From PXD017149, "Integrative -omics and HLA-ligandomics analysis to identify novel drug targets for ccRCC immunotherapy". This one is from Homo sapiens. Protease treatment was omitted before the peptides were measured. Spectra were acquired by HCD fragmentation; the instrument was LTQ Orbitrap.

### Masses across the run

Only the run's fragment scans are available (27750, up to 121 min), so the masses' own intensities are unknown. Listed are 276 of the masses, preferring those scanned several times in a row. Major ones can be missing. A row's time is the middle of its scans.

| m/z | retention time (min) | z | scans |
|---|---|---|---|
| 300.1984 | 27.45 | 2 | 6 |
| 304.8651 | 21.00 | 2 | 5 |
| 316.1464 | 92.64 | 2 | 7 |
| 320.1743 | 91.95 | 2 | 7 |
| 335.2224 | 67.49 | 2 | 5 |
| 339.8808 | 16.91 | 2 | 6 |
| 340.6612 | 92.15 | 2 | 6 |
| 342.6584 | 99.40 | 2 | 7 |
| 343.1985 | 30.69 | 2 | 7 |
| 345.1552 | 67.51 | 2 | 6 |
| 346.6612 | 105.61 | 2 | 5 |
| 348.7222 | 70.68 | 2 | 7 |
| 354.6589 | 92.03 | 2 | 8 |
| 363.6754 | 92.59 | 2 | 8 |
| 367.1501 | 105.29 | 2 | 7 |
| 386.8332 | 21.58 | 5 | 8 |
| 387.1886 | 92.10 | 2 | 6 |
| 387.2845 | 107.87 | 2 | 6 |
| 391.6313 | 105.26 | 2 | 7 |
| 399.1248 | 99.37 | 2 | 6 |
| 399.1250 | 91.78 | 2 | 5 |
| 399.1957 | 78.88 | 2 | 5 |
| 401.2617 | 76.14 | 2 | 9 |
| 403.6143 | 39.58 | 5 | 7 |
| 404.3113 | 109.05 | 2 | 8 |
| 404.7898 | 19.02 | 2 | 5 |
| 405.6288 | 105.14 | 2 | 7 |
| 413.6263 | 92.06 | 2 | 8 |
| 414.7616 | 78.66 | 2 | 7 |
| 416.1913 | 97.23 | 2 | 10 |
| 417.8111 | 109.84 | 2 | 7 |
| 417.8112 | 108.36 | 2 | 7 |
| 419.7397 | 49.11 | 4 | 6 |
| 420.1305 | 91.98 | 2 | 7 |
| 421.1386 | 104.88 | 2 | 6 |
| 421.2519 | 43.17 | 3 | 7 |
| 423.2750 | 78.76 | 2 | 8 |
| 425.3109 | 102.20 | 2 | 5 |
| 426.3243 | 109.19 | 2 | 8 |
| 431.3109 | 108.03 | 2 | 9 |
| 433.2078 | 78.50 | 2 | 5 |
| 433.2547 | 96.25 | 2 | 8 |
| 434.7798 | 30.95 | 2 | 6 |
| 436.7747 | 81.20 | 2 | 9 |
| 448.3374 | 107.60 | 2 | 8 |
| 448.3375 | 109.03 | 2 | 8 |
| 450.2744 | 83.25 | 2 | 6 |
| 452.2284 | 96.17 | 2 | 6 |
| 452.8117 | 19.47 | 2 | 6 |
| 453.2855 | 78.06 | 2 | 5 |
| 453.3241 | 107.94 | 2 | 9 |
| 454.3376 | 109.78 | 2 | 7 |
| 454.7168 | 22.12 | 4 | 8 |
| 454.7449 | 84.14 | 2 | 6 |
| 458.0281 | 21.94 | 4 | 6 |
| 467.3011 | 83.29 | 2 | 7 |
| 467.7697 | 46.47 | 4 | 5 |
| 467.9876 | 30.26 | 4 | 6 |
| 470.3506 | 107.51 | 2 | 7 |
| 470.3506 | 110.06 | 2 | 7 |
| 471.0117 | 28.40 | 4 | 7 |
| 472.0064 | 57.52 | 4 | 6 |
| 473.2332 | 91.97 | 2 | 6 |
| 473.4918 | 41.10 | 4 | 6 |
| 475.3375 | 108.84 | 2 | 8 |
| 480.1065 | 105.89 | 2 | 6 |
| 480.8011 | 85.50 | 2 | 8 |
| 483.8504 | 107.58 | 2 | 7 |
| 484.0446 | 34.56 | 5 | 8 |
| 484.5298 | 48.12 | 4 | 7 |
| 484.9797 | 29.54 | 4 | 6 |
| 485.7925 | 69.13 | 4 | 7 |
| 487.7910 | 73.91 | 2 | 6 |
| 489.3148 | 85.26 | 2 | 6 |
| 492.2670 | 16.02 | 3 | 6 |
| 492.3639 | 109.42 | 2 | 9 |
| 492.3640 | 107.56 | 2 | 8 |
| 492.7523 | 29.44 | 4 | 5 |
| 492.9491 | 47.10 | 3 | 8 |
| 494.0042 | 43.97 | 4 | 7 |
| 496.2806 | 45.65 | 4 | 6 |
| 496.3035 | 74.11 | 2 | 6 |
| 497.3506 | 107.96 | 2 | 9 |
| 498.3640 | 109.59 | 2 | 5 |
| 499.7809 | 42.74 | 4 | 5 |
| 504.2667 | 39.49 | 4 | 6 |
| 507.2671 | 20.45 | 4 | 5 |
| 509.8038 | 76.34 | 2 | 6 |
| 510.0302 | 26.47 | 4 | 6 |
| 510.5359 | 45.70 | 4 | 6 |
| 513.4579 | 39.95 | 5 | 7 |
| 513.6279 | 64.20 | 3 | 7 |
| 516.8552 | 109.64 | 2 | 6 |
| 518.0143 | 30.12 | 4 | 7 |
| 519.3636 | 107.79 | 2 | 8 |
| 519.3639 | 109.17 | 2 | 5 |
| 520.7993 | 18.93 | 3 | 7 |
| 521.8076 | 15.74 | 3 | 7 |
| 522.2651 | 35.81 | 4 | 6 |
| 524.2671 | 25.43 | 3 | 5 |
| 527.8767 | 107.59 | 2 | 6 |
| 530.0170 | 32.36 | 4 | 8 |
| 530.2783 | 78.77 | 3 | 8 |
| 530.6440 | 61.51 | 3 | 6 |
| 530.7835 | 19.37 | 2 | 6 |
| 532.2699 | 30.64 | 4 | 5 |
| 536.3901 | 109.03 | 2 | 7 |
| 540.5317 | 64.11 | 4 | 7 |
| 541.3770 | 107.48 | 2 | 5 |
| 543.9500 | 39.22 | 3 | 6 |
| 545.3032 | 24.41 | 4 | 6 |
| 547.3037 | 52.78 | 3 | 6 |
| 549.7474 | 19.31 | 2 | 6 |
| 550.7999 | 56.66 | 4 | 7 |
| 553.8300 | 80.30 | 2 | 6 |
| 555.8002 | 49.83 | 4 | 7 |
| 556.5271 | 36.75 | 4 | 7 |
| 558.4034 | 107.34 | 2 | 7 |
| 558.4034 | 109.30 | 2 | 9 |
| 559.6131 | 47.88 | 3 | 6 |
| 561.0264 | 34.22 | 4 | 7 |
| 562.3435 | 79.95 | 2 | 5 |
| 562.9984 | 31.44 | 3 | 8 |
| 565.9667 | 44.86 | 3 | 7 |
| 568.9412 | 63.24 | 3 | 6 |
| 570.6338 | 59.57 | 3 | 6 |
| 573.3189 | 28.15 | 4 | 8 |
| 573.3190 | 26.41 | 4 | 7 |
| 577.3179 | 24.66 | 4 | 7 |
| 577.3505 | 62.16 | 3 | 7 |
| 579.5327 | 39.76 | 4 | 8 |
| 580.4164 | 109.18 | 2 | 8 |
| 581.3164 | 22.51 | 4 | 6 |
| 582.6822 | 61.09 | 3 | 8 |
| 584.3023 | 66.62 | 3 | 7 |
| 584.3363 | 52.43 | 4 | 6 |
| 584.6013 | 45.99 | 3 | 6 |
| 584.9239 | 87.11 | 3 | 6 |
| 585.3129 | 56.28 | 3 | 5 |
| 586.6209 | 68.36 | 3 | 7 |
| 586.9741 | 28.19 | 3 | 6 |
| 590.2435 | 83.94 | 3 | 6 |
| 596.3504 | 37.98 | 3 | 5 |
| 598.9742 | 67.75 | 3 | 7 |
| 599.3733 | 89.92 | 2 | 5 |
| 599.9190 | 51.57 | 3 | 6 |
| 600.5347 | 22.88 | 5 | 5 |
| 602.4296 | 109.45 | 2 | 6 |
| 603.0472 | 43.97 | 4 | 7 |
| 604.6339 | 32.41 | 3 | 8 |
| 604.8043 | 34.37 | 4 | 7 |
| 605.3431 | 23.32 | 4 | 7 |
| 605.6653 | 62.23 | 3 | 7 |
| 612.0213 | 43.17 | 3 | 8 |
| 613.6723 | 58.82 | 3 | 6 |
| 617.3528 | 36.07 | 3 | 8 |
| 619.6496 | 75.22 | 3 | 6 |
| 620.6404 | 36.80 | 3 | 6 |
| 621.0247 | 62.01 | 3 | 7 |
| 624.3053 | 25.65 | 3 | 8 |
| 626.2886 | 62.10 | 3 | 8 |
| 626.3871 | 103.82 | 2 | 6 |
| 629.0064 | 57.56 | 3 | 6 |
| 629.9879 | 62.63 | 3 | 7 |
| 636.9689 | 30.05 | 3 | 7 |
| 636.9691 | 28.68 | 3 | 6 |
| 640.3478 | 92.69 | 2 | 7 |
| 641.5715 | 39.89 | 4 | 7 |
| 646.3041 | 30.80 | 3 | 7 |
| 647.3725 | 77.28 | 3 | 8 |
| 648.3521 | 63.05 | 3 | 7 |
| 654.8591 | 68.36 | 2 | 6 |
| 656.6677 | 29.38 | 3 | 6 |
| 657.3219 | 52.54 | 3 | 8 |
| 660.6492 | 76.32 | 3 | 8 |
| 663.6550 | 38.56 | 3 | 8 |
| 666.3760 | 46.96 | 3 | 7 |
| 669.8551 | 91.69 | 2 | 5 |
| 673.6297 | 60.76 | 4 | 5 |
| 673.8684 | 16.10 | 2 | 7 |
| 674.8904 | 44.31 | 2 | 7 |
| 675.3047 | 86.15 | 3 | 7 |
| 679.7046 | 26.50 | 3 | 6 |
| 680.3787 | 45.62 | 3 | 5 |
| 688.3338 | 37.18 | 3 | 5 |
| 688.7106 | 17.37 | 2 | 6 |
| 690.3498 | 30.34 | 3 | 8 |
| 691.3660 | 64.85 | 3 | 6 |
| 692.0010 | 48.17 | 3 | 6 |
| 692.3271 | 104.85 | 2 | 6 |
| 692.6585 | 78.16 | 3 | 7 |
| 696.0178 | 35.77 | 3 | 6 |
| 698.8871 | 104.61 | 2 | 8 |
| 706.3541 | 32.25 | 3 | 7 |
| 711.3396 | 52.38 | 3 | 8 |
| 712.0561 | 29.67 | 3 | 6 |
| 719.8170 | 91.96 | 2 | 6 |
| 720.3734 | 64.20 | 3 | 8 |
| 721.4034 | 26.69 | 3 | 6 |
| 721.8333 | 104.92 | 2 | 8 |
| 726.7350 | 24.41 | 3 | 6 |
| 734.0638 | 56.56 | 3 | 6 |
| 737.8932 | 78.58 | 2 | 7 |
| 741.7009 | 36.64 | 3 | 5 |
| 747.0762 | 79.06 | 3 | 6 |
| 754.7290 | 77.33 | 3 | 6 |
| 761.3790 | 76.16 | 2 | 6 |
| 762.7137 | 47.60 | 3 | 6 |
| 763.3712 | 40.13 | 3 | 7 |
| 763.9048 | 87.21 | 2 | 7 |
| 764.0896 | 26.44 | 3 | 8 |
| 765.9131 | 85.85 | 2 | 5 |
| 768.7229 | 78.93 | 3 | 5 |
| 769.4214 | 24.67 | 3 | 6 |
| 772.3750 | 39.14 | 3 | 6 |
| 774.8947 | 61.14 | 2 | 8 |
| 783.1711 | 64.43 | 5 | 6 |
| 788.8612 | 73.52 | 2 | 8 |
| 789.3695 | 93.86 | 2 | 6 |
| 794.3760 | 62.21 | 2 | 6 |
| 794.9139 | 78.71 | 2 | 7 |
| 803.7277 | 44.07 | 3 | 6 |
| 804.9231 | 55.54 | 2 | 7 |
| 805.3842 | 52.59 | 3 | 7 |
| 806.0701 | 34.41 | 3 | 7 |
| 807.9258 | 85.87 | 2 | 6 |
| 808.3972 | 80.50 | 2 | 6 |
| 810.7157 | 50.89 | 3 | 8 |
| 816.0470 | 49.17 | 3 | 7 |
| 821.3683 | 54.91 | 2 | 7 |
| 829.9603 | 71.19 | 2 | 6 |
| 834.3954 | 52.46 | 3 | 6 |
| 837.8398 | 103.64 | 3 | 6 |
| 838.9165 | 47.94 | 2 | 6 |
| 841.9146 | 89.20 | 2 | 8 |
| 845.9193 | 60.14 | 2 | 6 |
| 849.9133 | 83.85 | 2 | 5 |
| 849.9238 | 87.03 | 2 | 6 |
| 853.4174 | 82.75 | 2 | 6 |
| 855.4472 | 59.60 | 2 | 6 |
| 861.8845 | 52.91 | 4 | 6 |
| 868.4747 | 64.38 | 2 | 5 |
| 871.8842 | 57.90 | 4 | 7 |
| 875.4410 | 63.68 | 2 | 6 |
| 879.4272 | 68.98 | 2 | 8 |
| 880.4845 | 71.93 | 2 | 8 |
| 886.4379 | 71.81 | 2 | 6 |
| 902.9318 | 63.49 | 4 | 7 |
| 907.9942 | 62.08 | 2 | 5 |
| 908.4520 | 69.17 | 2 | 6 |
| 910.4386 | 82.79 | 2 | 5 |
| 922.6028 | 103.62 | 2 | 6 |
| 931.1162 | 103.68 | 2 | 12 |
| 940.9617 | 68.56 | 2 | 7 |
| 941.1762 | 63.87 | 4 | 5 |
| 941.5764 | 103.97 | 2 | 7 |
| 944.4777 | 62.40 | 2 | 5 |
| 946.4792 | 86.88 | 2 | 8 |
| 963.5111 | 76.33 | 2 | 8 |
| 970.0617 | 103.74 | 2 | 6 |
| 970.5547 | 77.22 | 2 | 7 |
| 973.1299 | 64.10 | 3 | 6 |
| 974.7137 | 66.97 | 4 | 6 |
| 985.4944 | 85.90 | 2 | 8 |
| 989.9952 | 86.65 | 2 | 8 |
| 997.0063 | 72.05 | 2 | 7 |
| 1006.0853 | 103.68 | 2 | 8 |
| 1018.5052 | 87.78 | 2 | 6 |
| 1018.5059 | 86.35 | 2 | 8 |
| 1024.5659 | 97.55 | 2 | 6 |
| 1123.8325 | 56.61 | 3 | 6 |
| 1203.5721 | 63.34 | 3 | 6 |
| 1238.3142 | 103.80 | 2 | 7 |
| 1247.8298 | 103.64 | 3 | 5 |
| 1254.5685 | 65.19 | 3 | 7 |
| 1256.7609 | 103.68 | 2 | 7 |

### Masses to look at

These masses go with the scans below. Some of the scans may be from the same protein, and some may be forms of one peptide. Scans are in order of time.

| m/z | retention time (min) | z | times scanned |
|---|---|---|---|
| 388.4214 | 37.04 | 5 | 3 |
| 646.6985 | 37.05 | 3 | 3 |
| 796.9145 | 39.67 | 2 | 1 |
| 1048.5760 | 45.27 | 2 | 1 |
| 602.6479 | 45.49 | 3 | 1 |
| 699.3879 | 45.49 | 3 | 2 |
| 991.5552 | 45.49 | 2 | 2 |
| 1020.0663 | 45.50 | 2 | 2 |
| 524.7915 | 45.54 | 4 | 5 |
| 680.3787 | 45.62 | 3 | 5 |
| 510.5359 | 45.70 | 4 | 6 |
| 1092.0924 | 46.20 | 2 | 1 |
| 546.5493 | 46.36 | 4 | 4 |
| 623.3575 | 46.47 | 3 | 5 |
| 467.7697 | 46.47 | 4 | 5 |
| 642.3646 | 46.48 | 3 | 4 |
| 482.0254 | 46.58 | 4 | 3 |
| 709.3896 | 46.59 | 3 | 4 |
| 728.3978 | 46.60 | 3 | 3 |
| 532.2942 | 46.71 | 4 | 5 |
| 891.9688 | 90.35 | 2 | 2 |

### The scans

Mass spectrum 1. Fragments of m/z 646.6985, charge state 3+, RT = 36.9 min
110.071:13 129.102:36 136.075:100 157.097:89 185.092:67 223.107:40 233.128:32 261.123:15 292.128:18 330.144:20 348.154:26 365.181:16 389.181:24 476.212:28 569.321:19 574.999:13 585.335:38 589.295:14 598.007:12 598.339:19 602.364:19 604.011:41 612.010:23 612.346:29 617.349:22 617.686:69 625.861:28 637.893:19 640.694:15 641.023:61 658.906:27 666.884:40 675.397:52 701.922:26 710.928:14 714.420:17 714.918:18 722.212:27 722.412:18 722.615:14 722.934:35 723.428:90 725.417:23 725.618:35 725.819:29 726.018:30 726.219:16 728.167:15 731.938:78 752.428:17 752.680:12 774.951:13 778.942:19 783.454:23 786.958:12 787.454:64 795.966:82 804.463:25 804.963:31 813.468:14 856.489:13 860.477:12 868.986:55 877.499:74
Putative peptide: SPYQLVLQHSRLRGRQ (prob. 0.90)
Fragment assignments:
- 110.071: immonium H
- 136.075: immonium Y
- 157.097: a2
- 185.092: b2
- 233.128: PY-CO internal
- 261.123: PY internal
- 292.128: YQ internal
- 330.144: b3-H2O
- 348.154: b3
- 389.181: PYQ internal
- 476.212: b4
- 569.321: y9++
- 585.335: y14+++
- 589.295: b5
- 617.349: y10-NH3++
- 617.686: y15+++
- 625.861: y10++
- 640.694: precursor-H2O+++
- 641.023: precursor-NH3+++
- 666.884: y11-NH3++
- 675.397: y11++
- 714.420: PYQLVL internal
- 722.934: y12-H2O++
- 723.428: y12-NH3++
- 731.938: y12++
- 786.958: y13-H2O++
- 787.454: y13-NH3++
- 795.966: y13++
- 868.986: y14-NH3++
- 877.499: y14++

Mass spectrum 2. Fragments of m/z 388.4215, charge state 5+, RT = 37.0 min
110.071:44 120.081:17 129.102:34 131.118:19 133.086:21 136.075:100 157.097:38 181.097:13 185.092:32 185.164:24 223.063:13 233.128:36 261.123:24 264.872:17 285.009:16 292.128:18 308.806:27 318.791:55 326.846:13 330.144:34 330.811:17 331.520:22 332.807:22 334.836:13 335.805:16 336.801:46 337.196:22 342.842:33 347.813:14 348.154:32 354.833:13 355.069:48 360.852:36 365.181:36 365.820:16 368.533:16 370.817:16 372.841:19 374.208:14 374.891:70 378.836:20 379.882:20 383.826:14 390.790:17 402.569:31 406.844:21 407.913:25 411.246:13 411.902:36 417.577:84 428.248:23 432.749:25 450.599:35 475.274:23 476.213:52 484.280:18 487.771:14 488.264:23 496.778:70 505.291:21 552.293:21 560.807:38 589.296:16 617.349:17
The same neutral mass as scan 1, at another charge and at about the same time. Shared peaks include that scan's b2, b3, b4 and b5.
Putative peptide: SPYQLVLQHSRLRGRQ (prob. 0.90)
Fragment assignments:
- 110.071: immonium H
- 136.075: immonium Y
- 157.097: a2
- 185.092: b2
- 330.144: b3-H2O
- 337.196: y8+++
- 348.154: b3
- 379.882: y9+++
- 417.577: y10+++
- 428.248: y7-NH3++
- 450.599: y11+++
- 476.213: b4
- 496.778: y8-NH3++
- 505.291: y8++
- 560.807: y9-NH3++
- 589.296: b5
- 617.349: y10-NH3++

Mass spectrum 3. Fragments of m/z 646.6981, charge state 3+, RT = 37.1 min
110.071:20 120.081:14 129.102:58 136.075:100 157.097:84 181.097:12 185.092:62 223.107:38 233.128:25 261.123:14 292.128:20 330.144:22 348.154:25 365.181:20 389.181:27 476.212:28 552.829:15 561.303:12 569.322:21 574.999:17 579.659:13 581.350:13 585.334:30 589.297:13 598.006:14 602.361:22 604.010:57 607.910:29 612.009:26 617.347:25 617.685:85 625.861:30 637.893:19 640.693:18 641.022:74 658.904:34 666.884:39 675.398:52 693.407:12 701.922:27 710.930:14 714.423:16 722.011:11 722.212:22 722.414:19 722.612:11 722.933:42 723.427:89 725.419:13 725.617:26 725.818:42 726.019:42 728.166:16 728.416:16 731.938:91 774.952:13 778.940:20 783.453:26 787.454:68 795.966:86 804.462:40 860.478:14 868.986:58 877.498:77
The same precursor as scan 1 and at about the same time. The peaks in common include scan 1's y9++, y10++, y11++, y12++, y13++, y14++, y14+++ and y15+++.
Putative peptide: SPYQLVLQHSRLRGRQ (prob. 0.90)
Fragment assignments:
- 110.071: immonium H
- 136.075: immonium Y
- 157.097: a2
- 185.092: b2
- 233.128: PY-CO internal
- 261.123: PY internal
- 292.128: YQ internal
- 330.144: b3-H2O
- 348.154: b3
- 389.181: PYQ internal
- 476.212: b4
- 561.303: a5
- 569.322: y9++
- 585.334: y14+++
- 589.297: b5
- 617.347: y10-NH3++
- 617.685: y15+++
- 625.861: y10++
- 640.693: precursor-H2O+++
- 641.022: precursor-NH3+++
- 666.884: y11-NH3++
- 675.398: y11++
- 722.933: y12-H2O++
- 723.427: y12-NH3++
- 731.938: y12++
- 787.454: y13-NH3++
- 795.966: y13++
- 868.986: y14-NH3++
- 877.498: y14++

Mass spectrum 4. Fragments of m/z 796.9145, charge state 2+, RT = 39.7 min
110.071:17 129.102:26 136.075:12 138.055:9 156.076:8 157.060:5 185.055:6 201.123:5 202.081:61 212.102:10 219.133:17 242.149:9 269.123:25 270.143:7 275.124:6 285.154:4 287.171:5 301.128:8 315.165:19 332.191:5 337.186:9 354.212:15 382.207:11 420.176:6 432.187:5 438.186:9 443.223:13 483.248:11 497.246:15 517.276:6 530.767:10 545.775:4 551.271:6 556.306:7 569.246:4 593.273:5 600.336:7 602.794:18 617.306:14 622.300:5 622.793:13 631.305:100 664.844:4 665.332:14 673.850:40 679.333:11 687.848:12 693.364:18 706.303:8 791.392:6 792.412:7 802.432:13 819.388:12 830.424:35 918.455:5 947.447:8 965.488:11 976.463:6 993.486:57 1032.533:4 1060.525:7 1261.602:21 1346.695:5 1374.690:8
Putative peptide: SNIQIHHYPNGIVT (prob. 0.99)
Fragment assignments:
- 110.071: immonium H
- 136.075: immonium Y
- 185.055: b2-NH3
- 201.123: y2-H2O
- 202.081: b2
- 212.102: PN internal
- 219.133: y2
- 242.149: IQ internal
- 269.123: PNG internal
- 275.124: HH internal
- 285.154: NGI internal
- 287.171: a3
- 301.128: HY internal
- 315.165: b3
- 382.207: PNGI internal
- 432.187: YPNG internal
- 438.186: HHY internal
- 443.223: b4
- 497.246: b8++
- 545.775: b9++
- 551.271: IHHY internal
- 556.306: b5
- 600.336: y6
- 602.794: b10++
- 622.300: b11-H2O++
- 622.793: b11-NH3++
- 631.305: b11++
- 679.333: b12-NH3++
- 687.848: b12++
- 693.364: b6
- 802.432: a7
- 830.424: b7
- 965.488: a8
- 976.463: b8-NH3
- 993.486: b8
- 1261.602: b11
- 1346.695: a12
- 1374.690: b12

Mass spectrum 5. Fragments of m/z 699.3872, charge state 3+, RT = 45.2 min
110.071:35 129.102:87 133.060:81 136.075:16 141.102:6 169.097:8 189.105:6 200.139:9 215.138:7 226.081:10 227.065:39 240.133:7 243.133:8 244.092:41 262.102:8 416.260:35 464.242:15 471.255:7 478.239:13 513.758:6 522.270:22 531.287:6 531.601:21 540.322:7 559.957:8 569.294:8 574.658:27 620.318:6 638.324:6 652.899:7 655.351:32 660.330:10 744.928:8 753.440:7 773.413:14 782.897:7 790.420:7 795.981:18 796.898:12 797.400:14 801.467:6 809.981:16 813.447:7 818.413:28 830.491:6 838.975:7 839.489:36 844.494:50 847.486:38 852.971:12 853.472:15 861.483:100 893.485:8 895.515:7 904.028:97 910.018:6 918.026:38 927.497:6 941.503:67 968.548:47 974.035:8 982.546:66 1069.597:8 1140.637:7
Putative peptide: GGKKLRVFVYRNSLCIEN (prob. 0.90)
Fragment assignments:
- 133.060: y1
- 136.075: immonium Y
- 244.092: y2-H2O
- 262.102: y2
- 652.899: b11++
- 744.928: b13-NH3++
- 753.440: b13++
- 801.467: b14-NH3++
- 809.981: b14++
- 852.971: b15-NH3++
- 853.472: b15-NH3++ M+1
- 861.483: b15++
- 918.026: b16++
- 927.497: y15++
- 974.035: b17-NH3++
- 982.546: b17++

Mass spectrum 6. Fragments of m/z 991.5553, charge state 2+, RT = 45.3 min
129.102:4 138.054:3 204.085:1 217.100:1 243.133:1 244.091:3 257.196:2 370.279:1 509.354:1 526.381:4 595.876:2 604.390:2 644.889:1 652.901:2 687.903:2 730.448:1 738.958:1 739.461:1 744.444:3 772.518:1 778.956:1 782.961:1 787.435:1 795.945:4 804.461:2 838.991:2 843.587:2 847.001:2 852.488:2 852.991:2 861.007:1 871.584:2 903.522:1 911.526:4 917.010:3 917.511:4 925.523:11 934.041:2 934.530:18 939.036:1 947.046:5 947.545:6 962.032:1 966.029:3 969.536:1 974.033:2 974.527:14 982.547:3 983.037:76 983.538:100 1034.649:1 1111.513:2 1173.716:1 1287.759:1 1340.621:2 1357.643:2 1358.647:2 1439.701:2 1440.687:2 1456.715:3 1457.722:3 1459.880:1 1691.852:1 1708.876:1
Against scan 5, the neutral mass is about 114.04 Da lighter. Moved by the same mass, divided by the ion's charge: that scan's b11++ to 595.876 (b9++ here), b15++ to 804.461 (b13++ here), b16++ to 861.007 (b14++ here), b17++ to 925.523 (b15++ here).
Putative peptide: KKLRVFVYRNSLCIEN (prob. 0.99)
Fragment assignments:
- 217.100: LC internal
- 243.133: IE internal
- 244.091: y2-H2O
- 257.196: b2
- 370.279: b3
- 509.354: b4-NH3
- 526.381: b4
- 595.876: b9++
- 652.901: b10++
- 687.903: b11-NH3++
- 744.444: b12-NH3++
- 772.518: b6
- 795.945: b13-NH3++
- 804.461: b13++
- 843.587: a7
- 852.488: b14-NH3++
- 852.991: b14-NH3++ M+1
- 861.007: b14++
- 871.584: b7
- 917.010: b15-NH3++
- 917.511: b15-NH3++ M+1
- 925.523: b15++
- 982.547: precursor-H2O++
- 983.037: precursor-NH3++
- 983.538: precursor-NH3++ M+1
- 1034.649: b8
- 1111.513: y9
- 1173.716: b9-NH3
- 1287.759: b10-NH3
- 1340.621: y11-NH3
- 1357.643: y11
- 1358.647: y11 M+1
- 1439.701: y12-NH3
- 1456.715: y12
- 1457.722: y12 M+1
- 1708.876: y14-NH3

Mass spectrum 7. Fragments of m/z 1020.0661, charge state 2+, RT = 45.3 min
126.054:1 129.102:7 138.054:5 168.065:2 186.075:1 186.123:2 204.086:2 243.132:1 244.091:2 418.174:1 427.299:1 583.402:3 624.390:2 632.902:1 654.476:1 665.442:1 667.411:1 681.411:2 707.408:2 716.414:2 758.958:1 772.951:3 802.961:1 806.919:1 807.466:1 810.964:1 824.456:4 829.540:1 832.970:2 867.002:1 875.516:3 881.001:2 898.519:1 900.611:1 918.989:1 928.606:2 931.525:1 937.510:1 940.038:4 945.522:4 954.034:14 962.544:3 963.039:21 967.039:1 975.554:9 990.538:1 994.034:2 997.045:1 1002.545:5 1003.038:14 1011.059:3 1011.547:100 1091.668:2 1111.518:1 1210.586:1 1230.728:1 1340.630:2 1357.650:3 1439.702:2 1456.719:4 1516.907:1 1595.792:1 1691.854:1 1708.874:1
Compared with scan 6, the neutral mass is about 57.02 Da heavier. Shared peaks include that scan's y9, y11 and y12. Moved by the same mass: scan 6's b3 to 427.299 (b4 here), b4 to 583.402 (b5 here), b6 to 829.540 (b7 here), b7 to 928.606 (b8 here), b8 to 1091.668 (b9 here).
Putative peptide: GKKLRVFVYRNSLCIEN (prob. 0.99)
Fragment assignments:
- 186.123: b2
- 243.132: IE internal
- 244.091: y2-H2O
- 418.174: NSLC internal
- 427.299: b4
- 583.402: b5
- 624.390: b10++
- 665.442: b6-NH3
- 681.411: b11++
- 716.414: b12-NH3++
- 772.951: b13-NH3++
- 806.919: y13++
- 824.456: b14-NH3++
- 829.540: b7
- 832.970: b14++
- 881.001: b15-NH3++
- 900.611: a8
- 918.989: y15-NH3++
- 928.606: b8
- 945.522: b16-NH3++
- 954.034: b16++
- 1011.059: precursor-H2O++
- 1011.547: precursor-NH3++
- 1091.668: b9
- 1111.518: y9
- 1210.586: y10
- 1230.728: b10-NH3
- 1340.630: y11-NH3
- 1357.650: y11
- 1439.702: y12-NH3
- 1456.719: y12
- 1595.792: y13-NH3
- 1708.874: y14-NH3

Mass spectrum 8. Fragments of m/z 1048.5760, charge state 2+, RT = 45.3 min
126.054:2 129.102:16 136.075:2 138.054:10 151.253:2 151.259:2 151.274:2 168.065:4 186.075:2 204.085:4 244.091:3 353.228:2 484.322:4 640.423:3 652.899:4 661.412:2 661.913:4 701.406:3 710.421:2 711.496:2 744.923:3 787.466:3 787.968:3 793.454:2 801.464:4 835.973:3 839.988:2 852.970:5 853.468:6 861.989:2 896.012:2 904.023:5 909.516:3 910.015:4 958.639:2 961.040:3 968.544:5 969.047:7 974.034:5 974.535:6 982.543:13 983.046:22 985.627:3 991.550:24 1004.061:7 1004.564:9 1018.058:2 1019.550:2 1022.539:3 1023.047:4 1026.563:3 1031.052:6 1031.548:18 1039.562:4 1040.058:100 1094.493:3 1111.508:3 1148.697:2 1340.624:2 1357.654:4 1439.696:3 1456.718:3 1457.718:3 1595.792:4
Relative to scan 7, the neutral mass is about 57.02 Da heavier. The peaks in common include scan 7's y9, y11 and y12. Moved by the same mass, divided by the ion's charge: that scan's b4 to 484.322 (b5 here), b5 to 640.423 (b6 here), b8 to 985.627 (b9 here), b9 to 1148.697 (b10 here), b10++ to 652.899 (b11++ here).
Putative peptide: GGKKLRVFVYRNSLCIEN (prob. 0.90)
Fragment assignments:
- 136.075: immonium Y
- 244.091: y2-H2O
- 353.228: b4-H2O
- 484.322: b5
- 640.423: b6
- 652.899: b11++
- 701.406: b12-NH3++
- 744.923: b13-NH3++
- 801.464: b14-NH3++
- 852.970: b15-NH3++
- 853.468: b15-NH3++ M+1
- 909.516: b16-NH3++
- 910.015: b16-NH3++ M+1
- 974.034: b17-NH3++
- 974.535: b17-NH3++ M+1
- 982.543: b17++
- 983.046: y16-NH3++
- 985.627: b9
- 991.550: y16++
- 1039.562: precursor-H2O++
- 1040.058: precursor-NH3++
- 1094.493: y9-NH3
- 1111.508: y9
- 1148.697: b10
- 1340.624: y11-NH3
- 1357.654: y11
- 1439.696: y12-NH3
- 1456.718: y12
- 1457.718: y12 M+1
- 1595.792: y13-NH3

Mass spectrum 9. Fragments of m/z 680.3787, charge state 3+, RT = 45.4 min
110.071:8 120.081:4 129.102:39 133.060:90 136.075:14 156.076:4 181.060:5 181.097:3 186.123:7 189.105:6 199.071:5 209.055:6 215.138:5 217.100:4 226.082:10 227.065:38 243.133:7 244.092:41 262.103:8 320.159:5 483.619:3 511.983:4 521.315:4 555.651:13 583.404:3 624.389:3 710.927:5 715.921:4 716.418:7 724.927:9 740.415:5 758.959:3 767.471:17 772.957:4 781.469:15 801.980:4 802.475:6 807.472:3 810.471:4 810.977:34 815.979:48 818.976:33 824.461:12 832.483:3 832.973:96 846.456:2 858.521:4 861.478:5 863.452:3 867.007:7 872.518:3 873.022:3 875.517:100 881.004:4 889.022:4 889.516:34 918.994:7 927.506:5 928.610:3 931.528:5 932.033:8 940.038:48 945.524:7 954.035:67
The same neutral mass as scan 7, at another charge and at about the same time. Shared peaks include that scan's b2, b5, b8, b10++, b14++ and b16++.
Putative peptide: GKKLRVFVYRNSLCIEN (prob. 0.99)
Fragment assignments:
- 120.081: immonium F
- 133.060: y1
- 136.075: immonium Y
- 186.123: b2
- 189.105: LC-CO internal
- 215.138: IE-CO internal
- 217.100: LC internal
- 243.133: IE internal
- 244.092: y2-H2O
- 262.103: y2
- 583.404: b5
- 624.389: b10++
- 715.921: b12-H2O++
- 716.418: b12-NH3++
- 724.927: b12++
- 772.957: b13-NH3++
- 781.469: b13++
- 824.461: b14-NH3++
- 832.973: b14++
- 863.452: y14++
- 881.004: b15-NH3++
- 889.516: b15++
- 918.994: y15-NH3++
- 927.506: y15++
- 928.610: b8
- 945.524: b16-NH3++
- 954.035: b16++

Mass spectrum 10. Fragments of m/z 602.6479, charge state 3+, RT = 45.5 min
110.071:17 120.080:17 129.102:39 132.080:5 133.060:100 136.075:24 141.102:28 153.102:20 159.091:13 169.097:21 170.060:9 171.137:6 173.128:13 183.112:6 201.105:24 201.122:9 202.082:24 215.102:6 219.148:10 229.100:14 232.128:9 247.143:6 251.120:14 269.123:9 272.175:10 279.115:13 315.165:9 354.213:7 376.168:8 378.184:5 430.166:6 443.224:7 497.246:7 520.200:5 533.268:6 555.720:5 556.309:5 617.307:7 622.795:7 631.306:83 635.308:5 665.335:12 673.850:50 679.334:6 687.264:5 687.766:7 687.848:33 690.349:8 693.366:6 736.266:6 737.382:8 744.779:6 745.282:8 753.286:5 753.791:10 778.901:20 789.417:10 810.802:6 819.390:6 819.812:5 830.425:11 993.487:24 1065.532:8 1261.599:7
Against scan 4, this peptide measures about 213.11 Da heavier. The peaks in common include that scan's b5, b6, b7, b8, b8++, b11, b11++ and b12++.
Putative peptide: SNIQIHHYPNGIVTVN (prob. 0.99)
Fragment assignments:
- 110.071: immonium H
- 133.060: y1
- 136.075: immonium Y
- 173.128: VT-CO internal
- 183.112: VT-H2O internal
- 201.122: VT internal
- 202.082: b2
- 215.102: y2-NH3
- 232.128: y2
- 269.123: PNG internal
- 315.165: b3
- 443.224: b4
- 497.246: b8++
- 556.309: b5
- 617.307: y11-NH3++
- 622.795: b11-NH3++
- 631.306: b11++
- 673.850: y12-NH3++
- 679.334: b12-NH3++
- 687.848: b12++
- 693.366: b6
- 737.382: b13++
- 778.901: b14-H2O++
- 830.425: b7
- 993.487: b8
- 1261.599: b11

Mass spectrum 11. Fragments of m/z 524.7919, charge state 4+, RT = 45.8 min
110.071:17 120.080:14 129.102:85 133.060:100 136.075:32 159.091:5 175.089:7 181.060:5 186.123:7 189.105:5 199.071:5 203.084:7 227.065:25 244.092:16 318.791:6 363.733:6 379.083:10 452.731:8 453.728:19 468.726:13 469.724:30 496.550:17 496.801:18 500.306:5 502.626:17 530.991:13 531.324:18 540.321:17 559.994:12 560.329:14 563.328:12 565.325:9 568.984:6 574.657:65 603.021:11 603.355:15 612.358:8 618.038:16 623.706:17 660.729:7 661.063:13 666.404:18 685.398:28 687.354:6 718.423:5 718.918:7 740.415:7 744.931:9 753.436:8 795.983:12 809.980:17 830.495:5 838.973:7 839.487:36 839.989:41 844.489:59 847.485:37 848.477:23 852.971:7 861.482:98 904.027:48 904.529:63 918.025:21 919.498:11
Same neutral mass as scan 5, at another charge. The peaks in common include scan 5's b13++, b14++, b15++, b16++ and y1.
Putative peptide: GGKKLRVFVYRNSLCIEN (prob. 0.90)
Fragment assignments:
- 120.080: immonium F
- 133.060: y1
- 136.075: immonium Y
- 186.123: b4++
- 244.092: y2-H2O
- 502.626: b13+++
- 540.321: b14+++
- 574.657: b15+++
- 612.358: b16+++
- 753.436: b13++
- 809.980: b14++
- 852.971: b15-NH3++
- 861.482: b15++
- 918.025: b16++

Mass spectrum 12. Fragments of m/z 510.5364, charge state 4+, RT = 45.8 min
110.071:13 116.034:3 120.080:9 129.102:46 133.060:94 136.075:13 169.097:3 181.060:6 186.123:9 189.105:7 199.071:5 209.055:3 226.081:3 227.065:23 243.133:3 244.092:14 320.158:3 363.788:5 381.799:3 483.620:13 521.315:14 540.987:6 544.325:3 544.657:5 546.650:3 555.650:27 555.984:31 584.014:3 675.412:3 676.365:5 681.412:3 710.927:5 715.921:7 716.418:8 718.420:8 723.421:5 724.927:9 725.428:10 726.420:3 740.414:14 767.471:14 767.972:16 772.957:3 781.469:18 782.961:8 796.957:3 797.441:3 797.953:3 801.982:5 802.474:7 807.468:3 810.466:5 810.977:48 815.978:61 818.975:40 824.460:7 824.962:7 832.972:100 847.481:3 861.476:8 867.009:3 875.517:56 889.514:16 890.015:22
The same neutral mass as scan 7, in a different charge state. The peaks in common include that scan's b2, b11++ and b14++.
Putative peptide: GKKLRVFVYRNSLCIEN (prob. 0.90)
Fragment assignments:
- 116.034: y1-NH3
- 120.080: immonium F
- 133.060: y1
- 136.075: immonium Y
- 169.097: b2-NH3
- 186.123: b2
- 243.133: IE internal
- 244.092: y2-H2O
- 483.620: b12+++
- 521.315: b13+++
- 555.650: b14+++
- 555.984: b14+++ M+1
- 681.412: b11++
- 715.921: b12-H2O++
- 716.418: b12-NH3++
- 724.927: b12++
- 725.428: b12++ M+1
- 772.957: b13-NH3++
- 781.469: b13++
- 824.460: b14-NH3++
- 824.962: b14-NH3++ M+1
- 832.972: b14++
- 889.514: b15++
- 890.015: b15++ M+1

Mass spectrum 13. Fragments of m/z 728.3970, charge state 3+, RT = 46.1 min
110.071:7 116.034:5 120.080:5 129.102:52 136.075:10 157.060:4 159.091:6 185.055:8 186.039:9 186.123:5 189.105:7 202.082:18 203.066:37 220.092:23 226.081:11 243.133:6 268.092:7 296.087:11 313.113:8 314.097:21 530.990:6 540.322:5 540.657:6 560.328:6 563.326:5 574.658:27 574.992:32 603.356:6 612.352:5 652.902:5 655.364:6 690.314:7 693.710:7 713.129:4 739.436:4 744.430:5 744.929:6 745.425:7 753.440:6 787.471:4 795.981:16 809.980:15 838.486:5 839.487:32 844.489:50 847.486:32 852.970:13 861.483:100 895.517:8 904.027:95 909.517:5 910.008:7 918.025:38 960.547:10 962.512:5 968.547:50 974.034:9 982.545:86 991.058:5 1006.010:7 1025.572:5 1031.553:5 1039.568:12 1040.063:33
Relative to scan 5, the neutral mass is about 87.03 Da heavier. Recurring here: scan 5's b11++, b13++, b14++, b15++, b16++ and b17++. Moved by the same mass: that scan's y1 to 220.092 (y2 here).
Putative peptide: GGKKLRVFVYRNSLCIENS (prob. 0.90)
Fragment assignments:
- 120.080: immonium F
- 136.075: immonium Y
- 186.123: b4++
- 202.082: y2-H2O
- 203.066: y2-NH3
- 220.092: y2
- 652.902: b11++
- 744.430: b13-H2O++
- 744.929: b13-NH3++
- 745.425: b13-NH3++ M+1
- 753.440: b13++
- 809.980: b14++
- 852.970: b15-NH3++
- 861.483: b15++
- 909.517: b16-NH3++
- 918.025: b16++
- 962.512: y16-NH3++
- 974.034: b17-NH3++
- 982.545: b17++
- 1039.568: b18++

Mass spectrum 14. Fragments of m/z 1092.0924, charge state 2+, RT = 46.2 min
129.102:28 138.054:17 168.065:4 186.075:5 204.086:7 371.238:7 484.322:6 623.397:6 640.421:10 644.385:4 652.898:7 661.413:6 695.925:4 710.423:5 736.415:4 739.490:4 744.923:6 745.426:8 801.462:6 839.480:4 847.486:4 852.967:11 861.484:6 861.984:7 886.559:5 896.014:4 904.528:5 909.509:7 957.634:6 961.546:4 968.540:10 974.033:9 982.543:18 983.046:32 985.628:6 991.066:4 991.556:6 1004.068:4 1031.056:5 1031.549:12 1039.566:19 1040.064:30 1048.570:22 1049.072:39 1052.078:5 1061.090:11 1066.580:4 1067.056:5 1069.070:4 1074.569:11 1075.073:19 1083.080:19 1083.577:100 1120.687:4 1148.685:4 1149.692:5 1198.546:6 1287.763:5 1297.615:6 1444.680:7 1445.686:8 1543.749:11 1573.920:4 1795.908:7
The same neutral mass as scan 13, in a different charge state and at about the same time. The peaks in common include scan 13's b11++, b15++, b17++ and b18++.
Putative peptide: GGKKLRVFVYRNSLCIENS (prob. 0.99)
Fragment assignments:
- 371.238: b4
- 484.322: b5
- 623.397: b6-NH3
- 640.421: b6
- 644.385: b11-NH3++
- 652.898: b11++
- 739.490: b7
- 744.923: b13-NH3++
- 745.426: b13-NH3++ M+1
- 801.462: b14-NH3++
- 852.967: b15-NH3++
- 861.484: b15++
- 861.984: b15++ M+1
- 886.559: b8
- 909.509: b16-NH3++
- 957.634: a9
- 974.033: b17-NH3++
- 982.543: b17++
- 983.046: b17++ M+1
- 985.628: b9
- 1031.056: b18-NH3++
- 1031.549: b18-NH3++ M+1
- 1039.566: b18++
- 1040.064: b18++ M+1
- 1083.080: precursor-H2O++
- 1083.577: precursor-NH3++
- 1120.687: a10
- 1148.685: b10
- 1149.692: b10 M+1
- 1198.546: y10
- 1287.763: b11-NH3
- 1297.615: y11
- 1444.680: y12
- 1445.686: y12 M+1
- 1543.749: y13
- 1795.908: y15-NH3

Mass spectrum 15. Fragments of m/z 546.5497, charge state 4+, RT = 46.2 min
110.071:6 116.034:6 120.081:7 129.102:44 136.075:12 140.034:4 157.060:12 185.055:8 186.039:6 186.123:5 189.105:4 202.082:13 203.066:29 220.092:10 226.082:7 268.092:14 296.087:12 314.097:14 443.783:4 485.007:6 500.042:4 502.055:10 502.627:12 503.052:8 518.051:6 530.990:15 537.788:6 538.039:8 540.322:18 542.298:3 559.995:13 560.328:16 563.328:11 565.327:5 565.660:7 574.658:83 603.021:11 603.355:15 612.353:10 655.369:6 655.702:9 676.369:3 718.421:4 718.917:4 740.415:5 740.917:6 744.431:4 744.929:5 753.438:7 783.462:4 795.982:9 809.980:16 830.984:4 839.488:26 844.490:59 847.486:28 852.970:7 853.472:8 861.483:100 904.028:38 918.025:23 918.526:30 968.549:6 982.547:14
Same neutral mass as scan 13, in a different charge state and at about the same time. Recurring here: that scan's b4++, b13++, b14++, b15++, b16++, b17++ and y2.
Putative peptide: GGKKLRVFVYRNSLCIENS (prob. 0.90)
Fragment assignments:
- 120.081: immonium F
- 136.075: immonium Y
- 186.123: b4++
- 202.082: y2-H2O
- 203.066: y2-NH3
- 220.092: y2
- 443.783: b8++
- 502.627: b13+++
- 540.322: b14+++
- 574.658: b15+++
- 612.353: b16+++
- 655.369: b17+++
- 655.702: b17+++ M+1
- 744.431: b13-H2O++
- 744.929: b13-NH3++
- 753.438: b13++
- 809.980: b14++
- 852.970: b15-NH3++
- 853.472: b15-NH3++ M+1
- 861.483: b15++
- 918.025: b16++
- 918.526: b16++ M+1
- 982.547: b17++

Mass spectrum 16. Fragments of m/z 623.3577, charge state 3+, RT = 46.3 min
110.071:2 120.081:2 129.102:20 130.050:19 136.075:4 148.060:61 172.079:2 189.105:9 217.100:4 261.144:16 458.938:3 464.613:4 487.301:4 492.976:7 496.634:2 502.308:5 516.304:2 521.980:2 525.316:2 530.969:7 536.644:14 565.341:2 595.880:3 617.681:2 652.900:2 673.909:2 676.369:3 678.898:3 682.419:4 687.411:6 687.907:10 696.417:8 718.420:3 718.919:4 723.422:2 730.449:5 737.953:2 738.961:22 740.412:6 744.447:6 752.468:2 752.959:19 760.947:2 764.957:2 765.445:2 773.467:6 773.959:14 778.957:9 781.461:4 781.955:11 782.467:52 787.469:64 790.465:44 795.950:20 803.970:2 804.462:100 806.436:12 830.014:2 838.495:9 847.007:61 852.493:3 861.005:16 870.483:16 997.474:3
Compared with scan 6, the neutral mass is about 114.04 Da lighter. Recurring here: that scan's b9++, b10++, b13++ and b14++. Shifted by that mass: that scan's y9 to 997.474 (y8 here).
Putative peptide: KKLRVFVYRNSLCIE (prob. 0.99)
Fragment assignments:
- 120.081: immonium F
- 129.102: b2++
- 130.050: y1-H2O
- 136.075: immonium Y
- 148.060: y1
- 189.105: LC-CO internal
- 217.100: LC internal
- 261.144: y2
- 595.880: b9++
- 617.681: precursor-NH3+++
- 652.900: b10++
- 687.411: b11-H2O++
- 687.907: b11-NH3++
- 696.417: b11++
- 744.447: b12-NH3++
- 752.959: b12++
- 795.950: b13-NH3++
- 804.462: b13++
- 806.436: y13++
- 852.493: b14-NH3++
- 861.005: b14++
- 870.483: y14++
- 997.474: y8

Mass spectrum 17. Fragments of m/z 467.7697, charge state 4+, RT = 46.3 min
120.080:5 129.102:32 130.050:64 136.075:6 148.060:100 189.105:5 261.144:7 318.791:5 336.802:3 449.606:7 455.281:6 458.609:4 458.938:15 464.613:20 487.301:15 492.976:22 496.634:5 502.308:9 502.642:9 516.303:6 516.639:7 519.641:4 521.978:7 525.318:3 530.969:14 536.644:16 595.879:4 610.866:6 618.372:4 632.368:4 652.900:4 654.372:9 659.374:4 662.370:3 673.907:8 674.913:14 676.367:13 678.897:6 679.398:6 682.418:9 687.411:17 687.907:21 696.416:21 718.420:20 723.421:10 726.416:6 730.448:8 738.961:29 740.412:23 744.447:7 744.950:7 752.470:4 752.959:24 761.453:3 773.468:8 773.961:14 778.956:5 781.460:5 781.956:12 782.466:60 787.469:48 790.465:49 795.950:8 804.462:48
The same neutral mass as scan 16, at another charge and at about the same time. Recurring here: that scan's b2++, b9++, b10++, b11++, b12++, b13++, y1 and y2.
Putative peptide: KKLRVFVYRNSLCIE (prob. 0.99)
Fragment assignments:
- 120.080: immonium F
- 129.102: b2++
- 130.050: y1-H2O
- 136.075: immonium Y
- 148.060: y1
- 261.144: y2
- 464.613: b11+++
- 502.308: b12+++
- 502.642: b12+++ M+1
- 536.644: b13+++
- 595.879: b9++
- 652.900: b10++
- 687.411: b11-H2O++
- 687.907: b11-NH3++
- 696.416: b11++
- 744.447: b12-NH3++
- 744.950: b12-NH3++ M+1
- 752.959: b12++
- 795.950: b13-NH3++
- 804.462: b13++

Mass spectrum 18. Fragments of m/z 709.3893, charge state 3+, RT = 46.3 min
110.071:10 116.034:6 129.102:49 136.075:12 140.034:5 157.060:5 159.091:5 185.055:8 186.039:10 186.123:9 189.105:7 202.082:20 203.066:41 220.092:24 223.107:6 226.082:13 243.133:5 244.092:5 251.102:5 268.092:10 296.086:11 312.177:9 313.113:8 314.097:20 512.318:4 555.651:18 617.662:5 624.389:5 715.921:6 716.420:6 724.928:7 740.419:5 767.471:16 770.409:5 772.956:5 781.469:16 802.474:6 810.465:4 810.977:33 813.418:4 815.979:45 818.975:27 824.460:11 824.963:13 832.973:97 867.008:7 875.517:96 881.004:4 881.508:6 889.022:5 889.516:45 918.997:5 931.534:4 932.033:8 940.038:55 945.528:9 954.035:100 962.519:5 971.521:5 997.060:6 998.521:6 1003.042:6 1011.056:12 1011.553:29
Compared with scan 13, the neutral mass is about 57.02 Da lighter. The peaks in common include scan 13's y2. Shifted by that mass, divided by the ion's charge: scan 13's b11++ to 624.389 (b10++ here), b13++ to 724.928 (b12++ here), b14++ to 781.469 (b13++ here), b15++ to 832.973 (b14++ here), b16++ to 889.516 (b15++ here).
Putative peptide: GKKLRVFVYRNSLCIENS (prob. 0.90)
Fragment assignments:
- 136.075: immonium Y
- 186.123: b2
- 202.082: y2-H2O
- 203.066: y2-NH3
- 220.092: y2
- 226.082: EN-H2O internal
- 243.133: IE internal
- 244.092: EN internal
- 624.389: b10++
- 715.921: b12-H2O++
- 716.420: b12-NH3++
- 724.928: b12++
- 772.956: b13-NH3++
- 781.469: b13++
- 824.460: b14-NH3++
- 824.963: b14-NH3++ M+1
- 832.973: b14++
- 881.004: b15-NH3++
- 881.508: b15-NH3++ M+1
- 889.516: b15++
- 945.528: b16-NH3++
- 954.035: b16++
- 1011.056: b17++

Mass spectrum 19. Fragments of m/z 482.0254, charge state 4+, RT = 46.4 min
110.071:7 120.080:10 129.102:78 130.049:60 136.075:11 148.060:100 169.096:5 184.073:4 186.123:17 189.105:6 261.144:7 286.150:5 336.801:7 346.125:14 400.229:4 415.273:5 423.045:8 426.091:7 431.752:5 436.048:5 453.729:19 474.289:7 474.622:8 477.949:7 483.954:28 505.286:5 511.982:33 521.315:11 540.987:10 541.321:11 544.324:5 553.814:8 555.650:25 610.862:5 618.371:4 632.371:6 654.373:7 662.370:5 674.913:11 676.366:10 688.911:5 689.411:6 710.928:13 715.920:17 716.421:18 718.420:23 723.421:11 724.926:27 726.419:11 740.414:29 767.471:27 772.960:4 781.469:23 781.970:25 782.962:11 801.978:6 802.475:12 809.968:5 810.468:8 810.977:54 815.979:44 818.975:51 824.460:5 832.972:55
Relative to scan 16, this peptide measures about 57.02 Da heavier. Shared peaks include that scan's y1 and y2. Shifted by that mass, divided by the ion's charge: that scan's b11++ to 724.926 (b12++ here), b12++ to 781.469 (b13++ here), b13++ to 832.972 (b14++ here).
Putative peptide: GKKLRVFVYRNSLCIE (prob. 0.90)
Fragment assignments:
- 120.080: immonium F
- 130.049: y1-H2O
- 136.075: immonium Y
- 148.060: y1
- 169.096: b2-NH3
- 186.123: b2
- 261.144: y2
- 415.273: b7++
- 521.315: b13+++
- 555.650: b14+++
- 715.920: b12-H2O++
- 716.421: b12-H2O++ M+1
- 724.926: b12++
- 772.960: b13-NH3++
- 781.469: b13++
- 781.970: b13++ M+1
- 824.460: b14-NH3++
- 832.972: b14++

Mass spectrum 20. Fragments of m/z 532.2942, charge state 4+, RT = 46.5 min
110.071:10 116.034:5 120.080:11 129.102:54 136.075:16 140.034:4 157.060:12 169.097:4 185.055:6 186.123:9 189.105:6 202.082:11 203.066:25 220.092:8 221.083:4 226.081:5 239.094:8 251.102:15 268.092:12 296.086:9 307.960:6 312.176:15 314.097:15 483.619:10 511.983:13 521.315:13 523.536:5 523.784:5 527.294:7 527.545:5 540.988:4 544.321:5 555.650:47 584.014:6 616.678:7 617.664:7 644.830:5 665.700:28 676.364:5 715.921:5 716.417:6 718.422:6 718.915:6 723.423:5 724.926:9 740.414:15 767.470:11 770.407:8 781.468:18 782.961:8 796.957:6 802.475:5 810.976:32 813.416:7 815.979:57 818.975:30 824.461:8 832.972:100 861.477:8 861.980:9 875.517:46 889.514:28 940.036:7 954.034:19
Same neutral mass as scan 18, in a different charge state and at about the same time. Recurring here: scan 18's b2, b12++, b13++, b14++, b15++, b16++ and y2.
Putative peptide: GKKLRVFVYRNSLCIENS (prob. 0.90)
Fragment assignments:
- 120.080: immonium F
- 136.075: immonium Y
- 169.097: b2-NH3
- 186.123: b2
- 202.082: y2-H2O
- 203.066: y2-NH3
- 220.092: y2
- 483.619: b12+++
- 521.315: b13+++
- 555.650: b14+++
- 715.921: b12-H2O++
- 716.417: b12-NH3++
- 724.926: b12++
- 781.468: b13++
- 824.461: b14-NH3++
- 832.972: b14++
- 889.514: b15++
- 954.034: b16++

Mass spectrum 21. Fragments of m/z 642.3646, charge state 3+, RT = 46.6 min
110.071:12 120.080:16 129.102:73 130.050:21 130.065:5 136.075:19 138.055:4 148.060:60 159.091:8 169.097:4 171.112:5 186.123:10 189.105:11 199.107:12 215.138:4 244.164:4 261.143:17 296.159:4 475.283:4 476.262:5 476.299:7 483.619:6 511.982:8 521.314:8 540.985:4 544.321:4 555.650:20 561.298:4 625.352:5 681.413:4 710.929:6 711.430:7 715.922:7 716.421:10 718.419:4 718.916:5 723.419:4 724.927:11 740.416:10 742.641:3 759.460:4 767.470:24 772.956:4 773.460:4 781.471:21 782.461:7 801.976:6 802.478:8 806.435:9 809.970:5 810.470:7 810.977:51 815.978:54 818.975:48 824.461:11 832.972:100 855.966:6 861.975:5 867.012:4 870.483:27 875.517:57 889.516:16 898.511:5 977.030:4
Same neutral mass as scan 19, at another charge and at about the same time. Shared peaks include scan 19's b2, b12++, b13++, b14++, y1 and y2.
Putative peptide: GKKLRVFVYRNSLCIE (prob. 0.90)
Fragment assignments:
- 120.080: immonium F
- 130.050: y1-H2O
- 136.075: immonium Y
- 148.060: y1
- 169.097: b2-NH3
- 186.123: b2
- 261.143: y2
- 681.413: b11++
- 715.922: b12-H2O++
- 716.421: b12-H2O++ M+1
- 724.927: b12++
- 772.956: b13-NH3++
- 773.460: b13-NH3++ M+1
- 781.471: b13++
- 806.435: y13++
- 824.461: b14-NH3++
- 832.972: b14++
- 861.975: y14-NH3++
- 870.483: y14++
- 889.516: b15++

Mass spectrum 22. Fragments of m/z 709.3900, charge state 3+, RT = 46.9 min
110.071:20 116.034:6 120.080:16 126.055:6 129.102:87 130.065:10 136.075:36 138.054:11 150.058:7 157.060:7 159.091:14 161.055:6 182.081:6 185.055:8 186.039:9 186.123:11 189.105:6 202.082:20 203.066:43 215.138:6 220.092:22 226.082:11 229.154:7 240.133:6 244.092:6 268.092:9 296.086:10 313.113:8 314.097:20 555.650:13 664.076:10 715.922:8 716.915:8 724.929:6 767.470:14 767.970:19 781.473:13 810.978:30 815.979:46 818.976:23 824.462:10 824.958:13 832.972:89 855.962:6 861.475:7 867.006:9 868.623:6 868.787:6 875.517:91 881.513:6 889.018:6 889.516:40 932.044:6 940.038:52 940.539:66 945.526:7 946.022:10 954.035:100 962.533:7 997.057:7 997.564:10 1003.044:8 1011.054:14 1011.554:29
The same neutral mass as scan 20, at another charge and at about the same time. Recurring here: scan 20's b2, b12++, b13++, b14++, b15++, b16++ and y2.
Putative peptide: GKKLRVFVYRNSLCIENS (prob. 0.90)
Fragment assignments:
- 120.080: immonium F
- 136.075: immonium Y
- 186.123: b2
- 202.082: y2-H2O
- 203.066: y2-NH3
- 220.092: y2
- 715.922: b12-H2O++
- 724.929: b12++
- 781.473: b13++
- 824.462: b14-NH3++
- 824.958: b14-NH3++ M+1
- 832.972: b14++
- 889.516: b15++
- 945.526: b16-NH3++
- 946.022: b16-NH3++ M+1
- 954.035: b16++
- 1011.054: b17++
- 1011.554: b17++ M+1

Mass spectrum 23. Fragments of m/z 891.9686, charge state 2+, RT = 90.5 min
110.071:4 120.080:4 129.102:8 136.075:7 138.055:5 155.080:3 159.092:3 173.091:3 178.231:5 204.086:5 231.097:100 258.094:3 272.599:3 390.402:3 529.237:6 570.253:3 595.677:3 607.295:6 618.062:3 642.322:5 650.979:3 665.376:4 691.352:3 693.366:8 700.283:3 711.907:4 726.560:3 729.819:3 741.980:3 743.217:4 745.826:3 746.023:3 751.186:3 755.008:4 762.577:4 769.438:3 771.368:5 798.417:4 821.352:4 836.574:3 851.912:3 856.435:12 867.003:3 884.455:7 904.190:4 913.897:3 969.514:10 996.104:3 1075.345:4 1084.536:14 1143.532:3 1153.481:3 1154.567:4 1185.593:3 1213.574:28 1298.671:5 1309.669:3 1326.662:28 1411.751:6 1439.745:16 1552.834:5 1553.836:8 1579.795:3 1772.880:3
Putative peptide: ATNGVIHYIDELLIPD (prob. 0.99)
Fragment assignments:
- 110.071: immonium H
- 136.075: immonium Y
- 155.080: b2-H2O
- 173.091: b2
- 231.097: y2
- 529.237: HYID internal
- 607.295: b11++
- 693.366: b7
- 856.435: b8
- 969.514: b9
- 1084.536: b10
- 1213.574: b11
- 1298.671: a12
- 1326.662: b12
- 1411.751: a13
- 1439.745: b13
- 1552.834: b14
- 1553.836: b14 M+1

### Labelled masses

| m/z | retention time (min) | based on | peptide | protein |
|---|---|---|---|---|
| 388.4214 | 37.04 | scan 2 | SPYQLVLQHSRLRGRQ | TGFBI |
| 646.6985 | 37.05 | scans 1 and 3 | SPYQLVLQHSRLRGRQ | TGFBI |
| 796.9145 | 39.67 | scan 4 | SNIQIHHYPNGIVT | TGFBI |
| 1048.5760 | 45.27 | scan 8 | GGKKLRVFVYRNSLCIEN | TGFBI |
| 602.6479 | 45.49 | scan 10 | SNIQIHHYPNGIVTVN | TGFBI |
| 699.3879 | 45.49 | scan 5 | GGKKLRVFVYRNSLCIEN | TGFBI |
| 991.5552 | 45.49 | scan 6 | KKLRVFVYRNSLCIEN | TGFBI |
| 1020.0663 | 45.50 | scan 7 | GKKLRVFVYRNSLCIEN | TGFBI |
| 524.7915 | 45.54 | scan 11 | GGKKLRVFVYRNSLCIEN | TGFBI |
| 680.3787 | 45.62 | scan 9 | GKKLRVFVYRNSLCIEN | TGFBI |
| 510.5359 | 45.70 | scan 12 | GKKLRVFVYRNSLCIEN | TGFBI |
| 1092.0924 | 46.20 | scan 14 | GGKKLRVFVYRNSLCIENS | TGFBI |
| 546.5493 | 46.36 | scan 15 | GGKKLRVFVYRNSLCIENS | TGFBI |
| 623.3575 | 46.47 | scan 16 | KKLRVFVYRNSLCIE | TGFBI |
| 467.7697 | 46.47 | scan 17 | KKLRVFVYRNSLCIE | TGFBI |
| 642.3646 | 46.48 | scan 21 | GKKLRVFVYRNSLCIE | TGFBI |
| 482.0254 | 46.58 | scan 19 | GKKLRVFVYRNSLCIE | TGFBI |
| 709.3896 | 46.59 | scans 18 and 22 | GKKLRVFVYRNSLCIENS | TGFBI |
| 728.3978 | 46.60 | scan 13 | GGKKLRVFVYRNSLCIENS | TGFBI |
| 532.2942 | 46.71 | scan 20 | GKKLRVFVYRNSLCIENS | TGFBI |
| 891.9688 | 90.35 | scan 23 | ATNGVIHYIDELLIPD | TGFBI |

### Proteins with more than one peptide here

- Scans 1, 2, 3, 4, 5, 6, 7, 8, 9, 10, 11, 12, 13, 14, 15, 16, 17, 18, 19, 20, 21, 22 and 23: 11 peptides of Transforming growth factor-beta-induced protein ig-h3 (TGFBI, Q15582). These scans cover residues 28-43, 198-213, 359-374 and 459-477 of its 683 residues.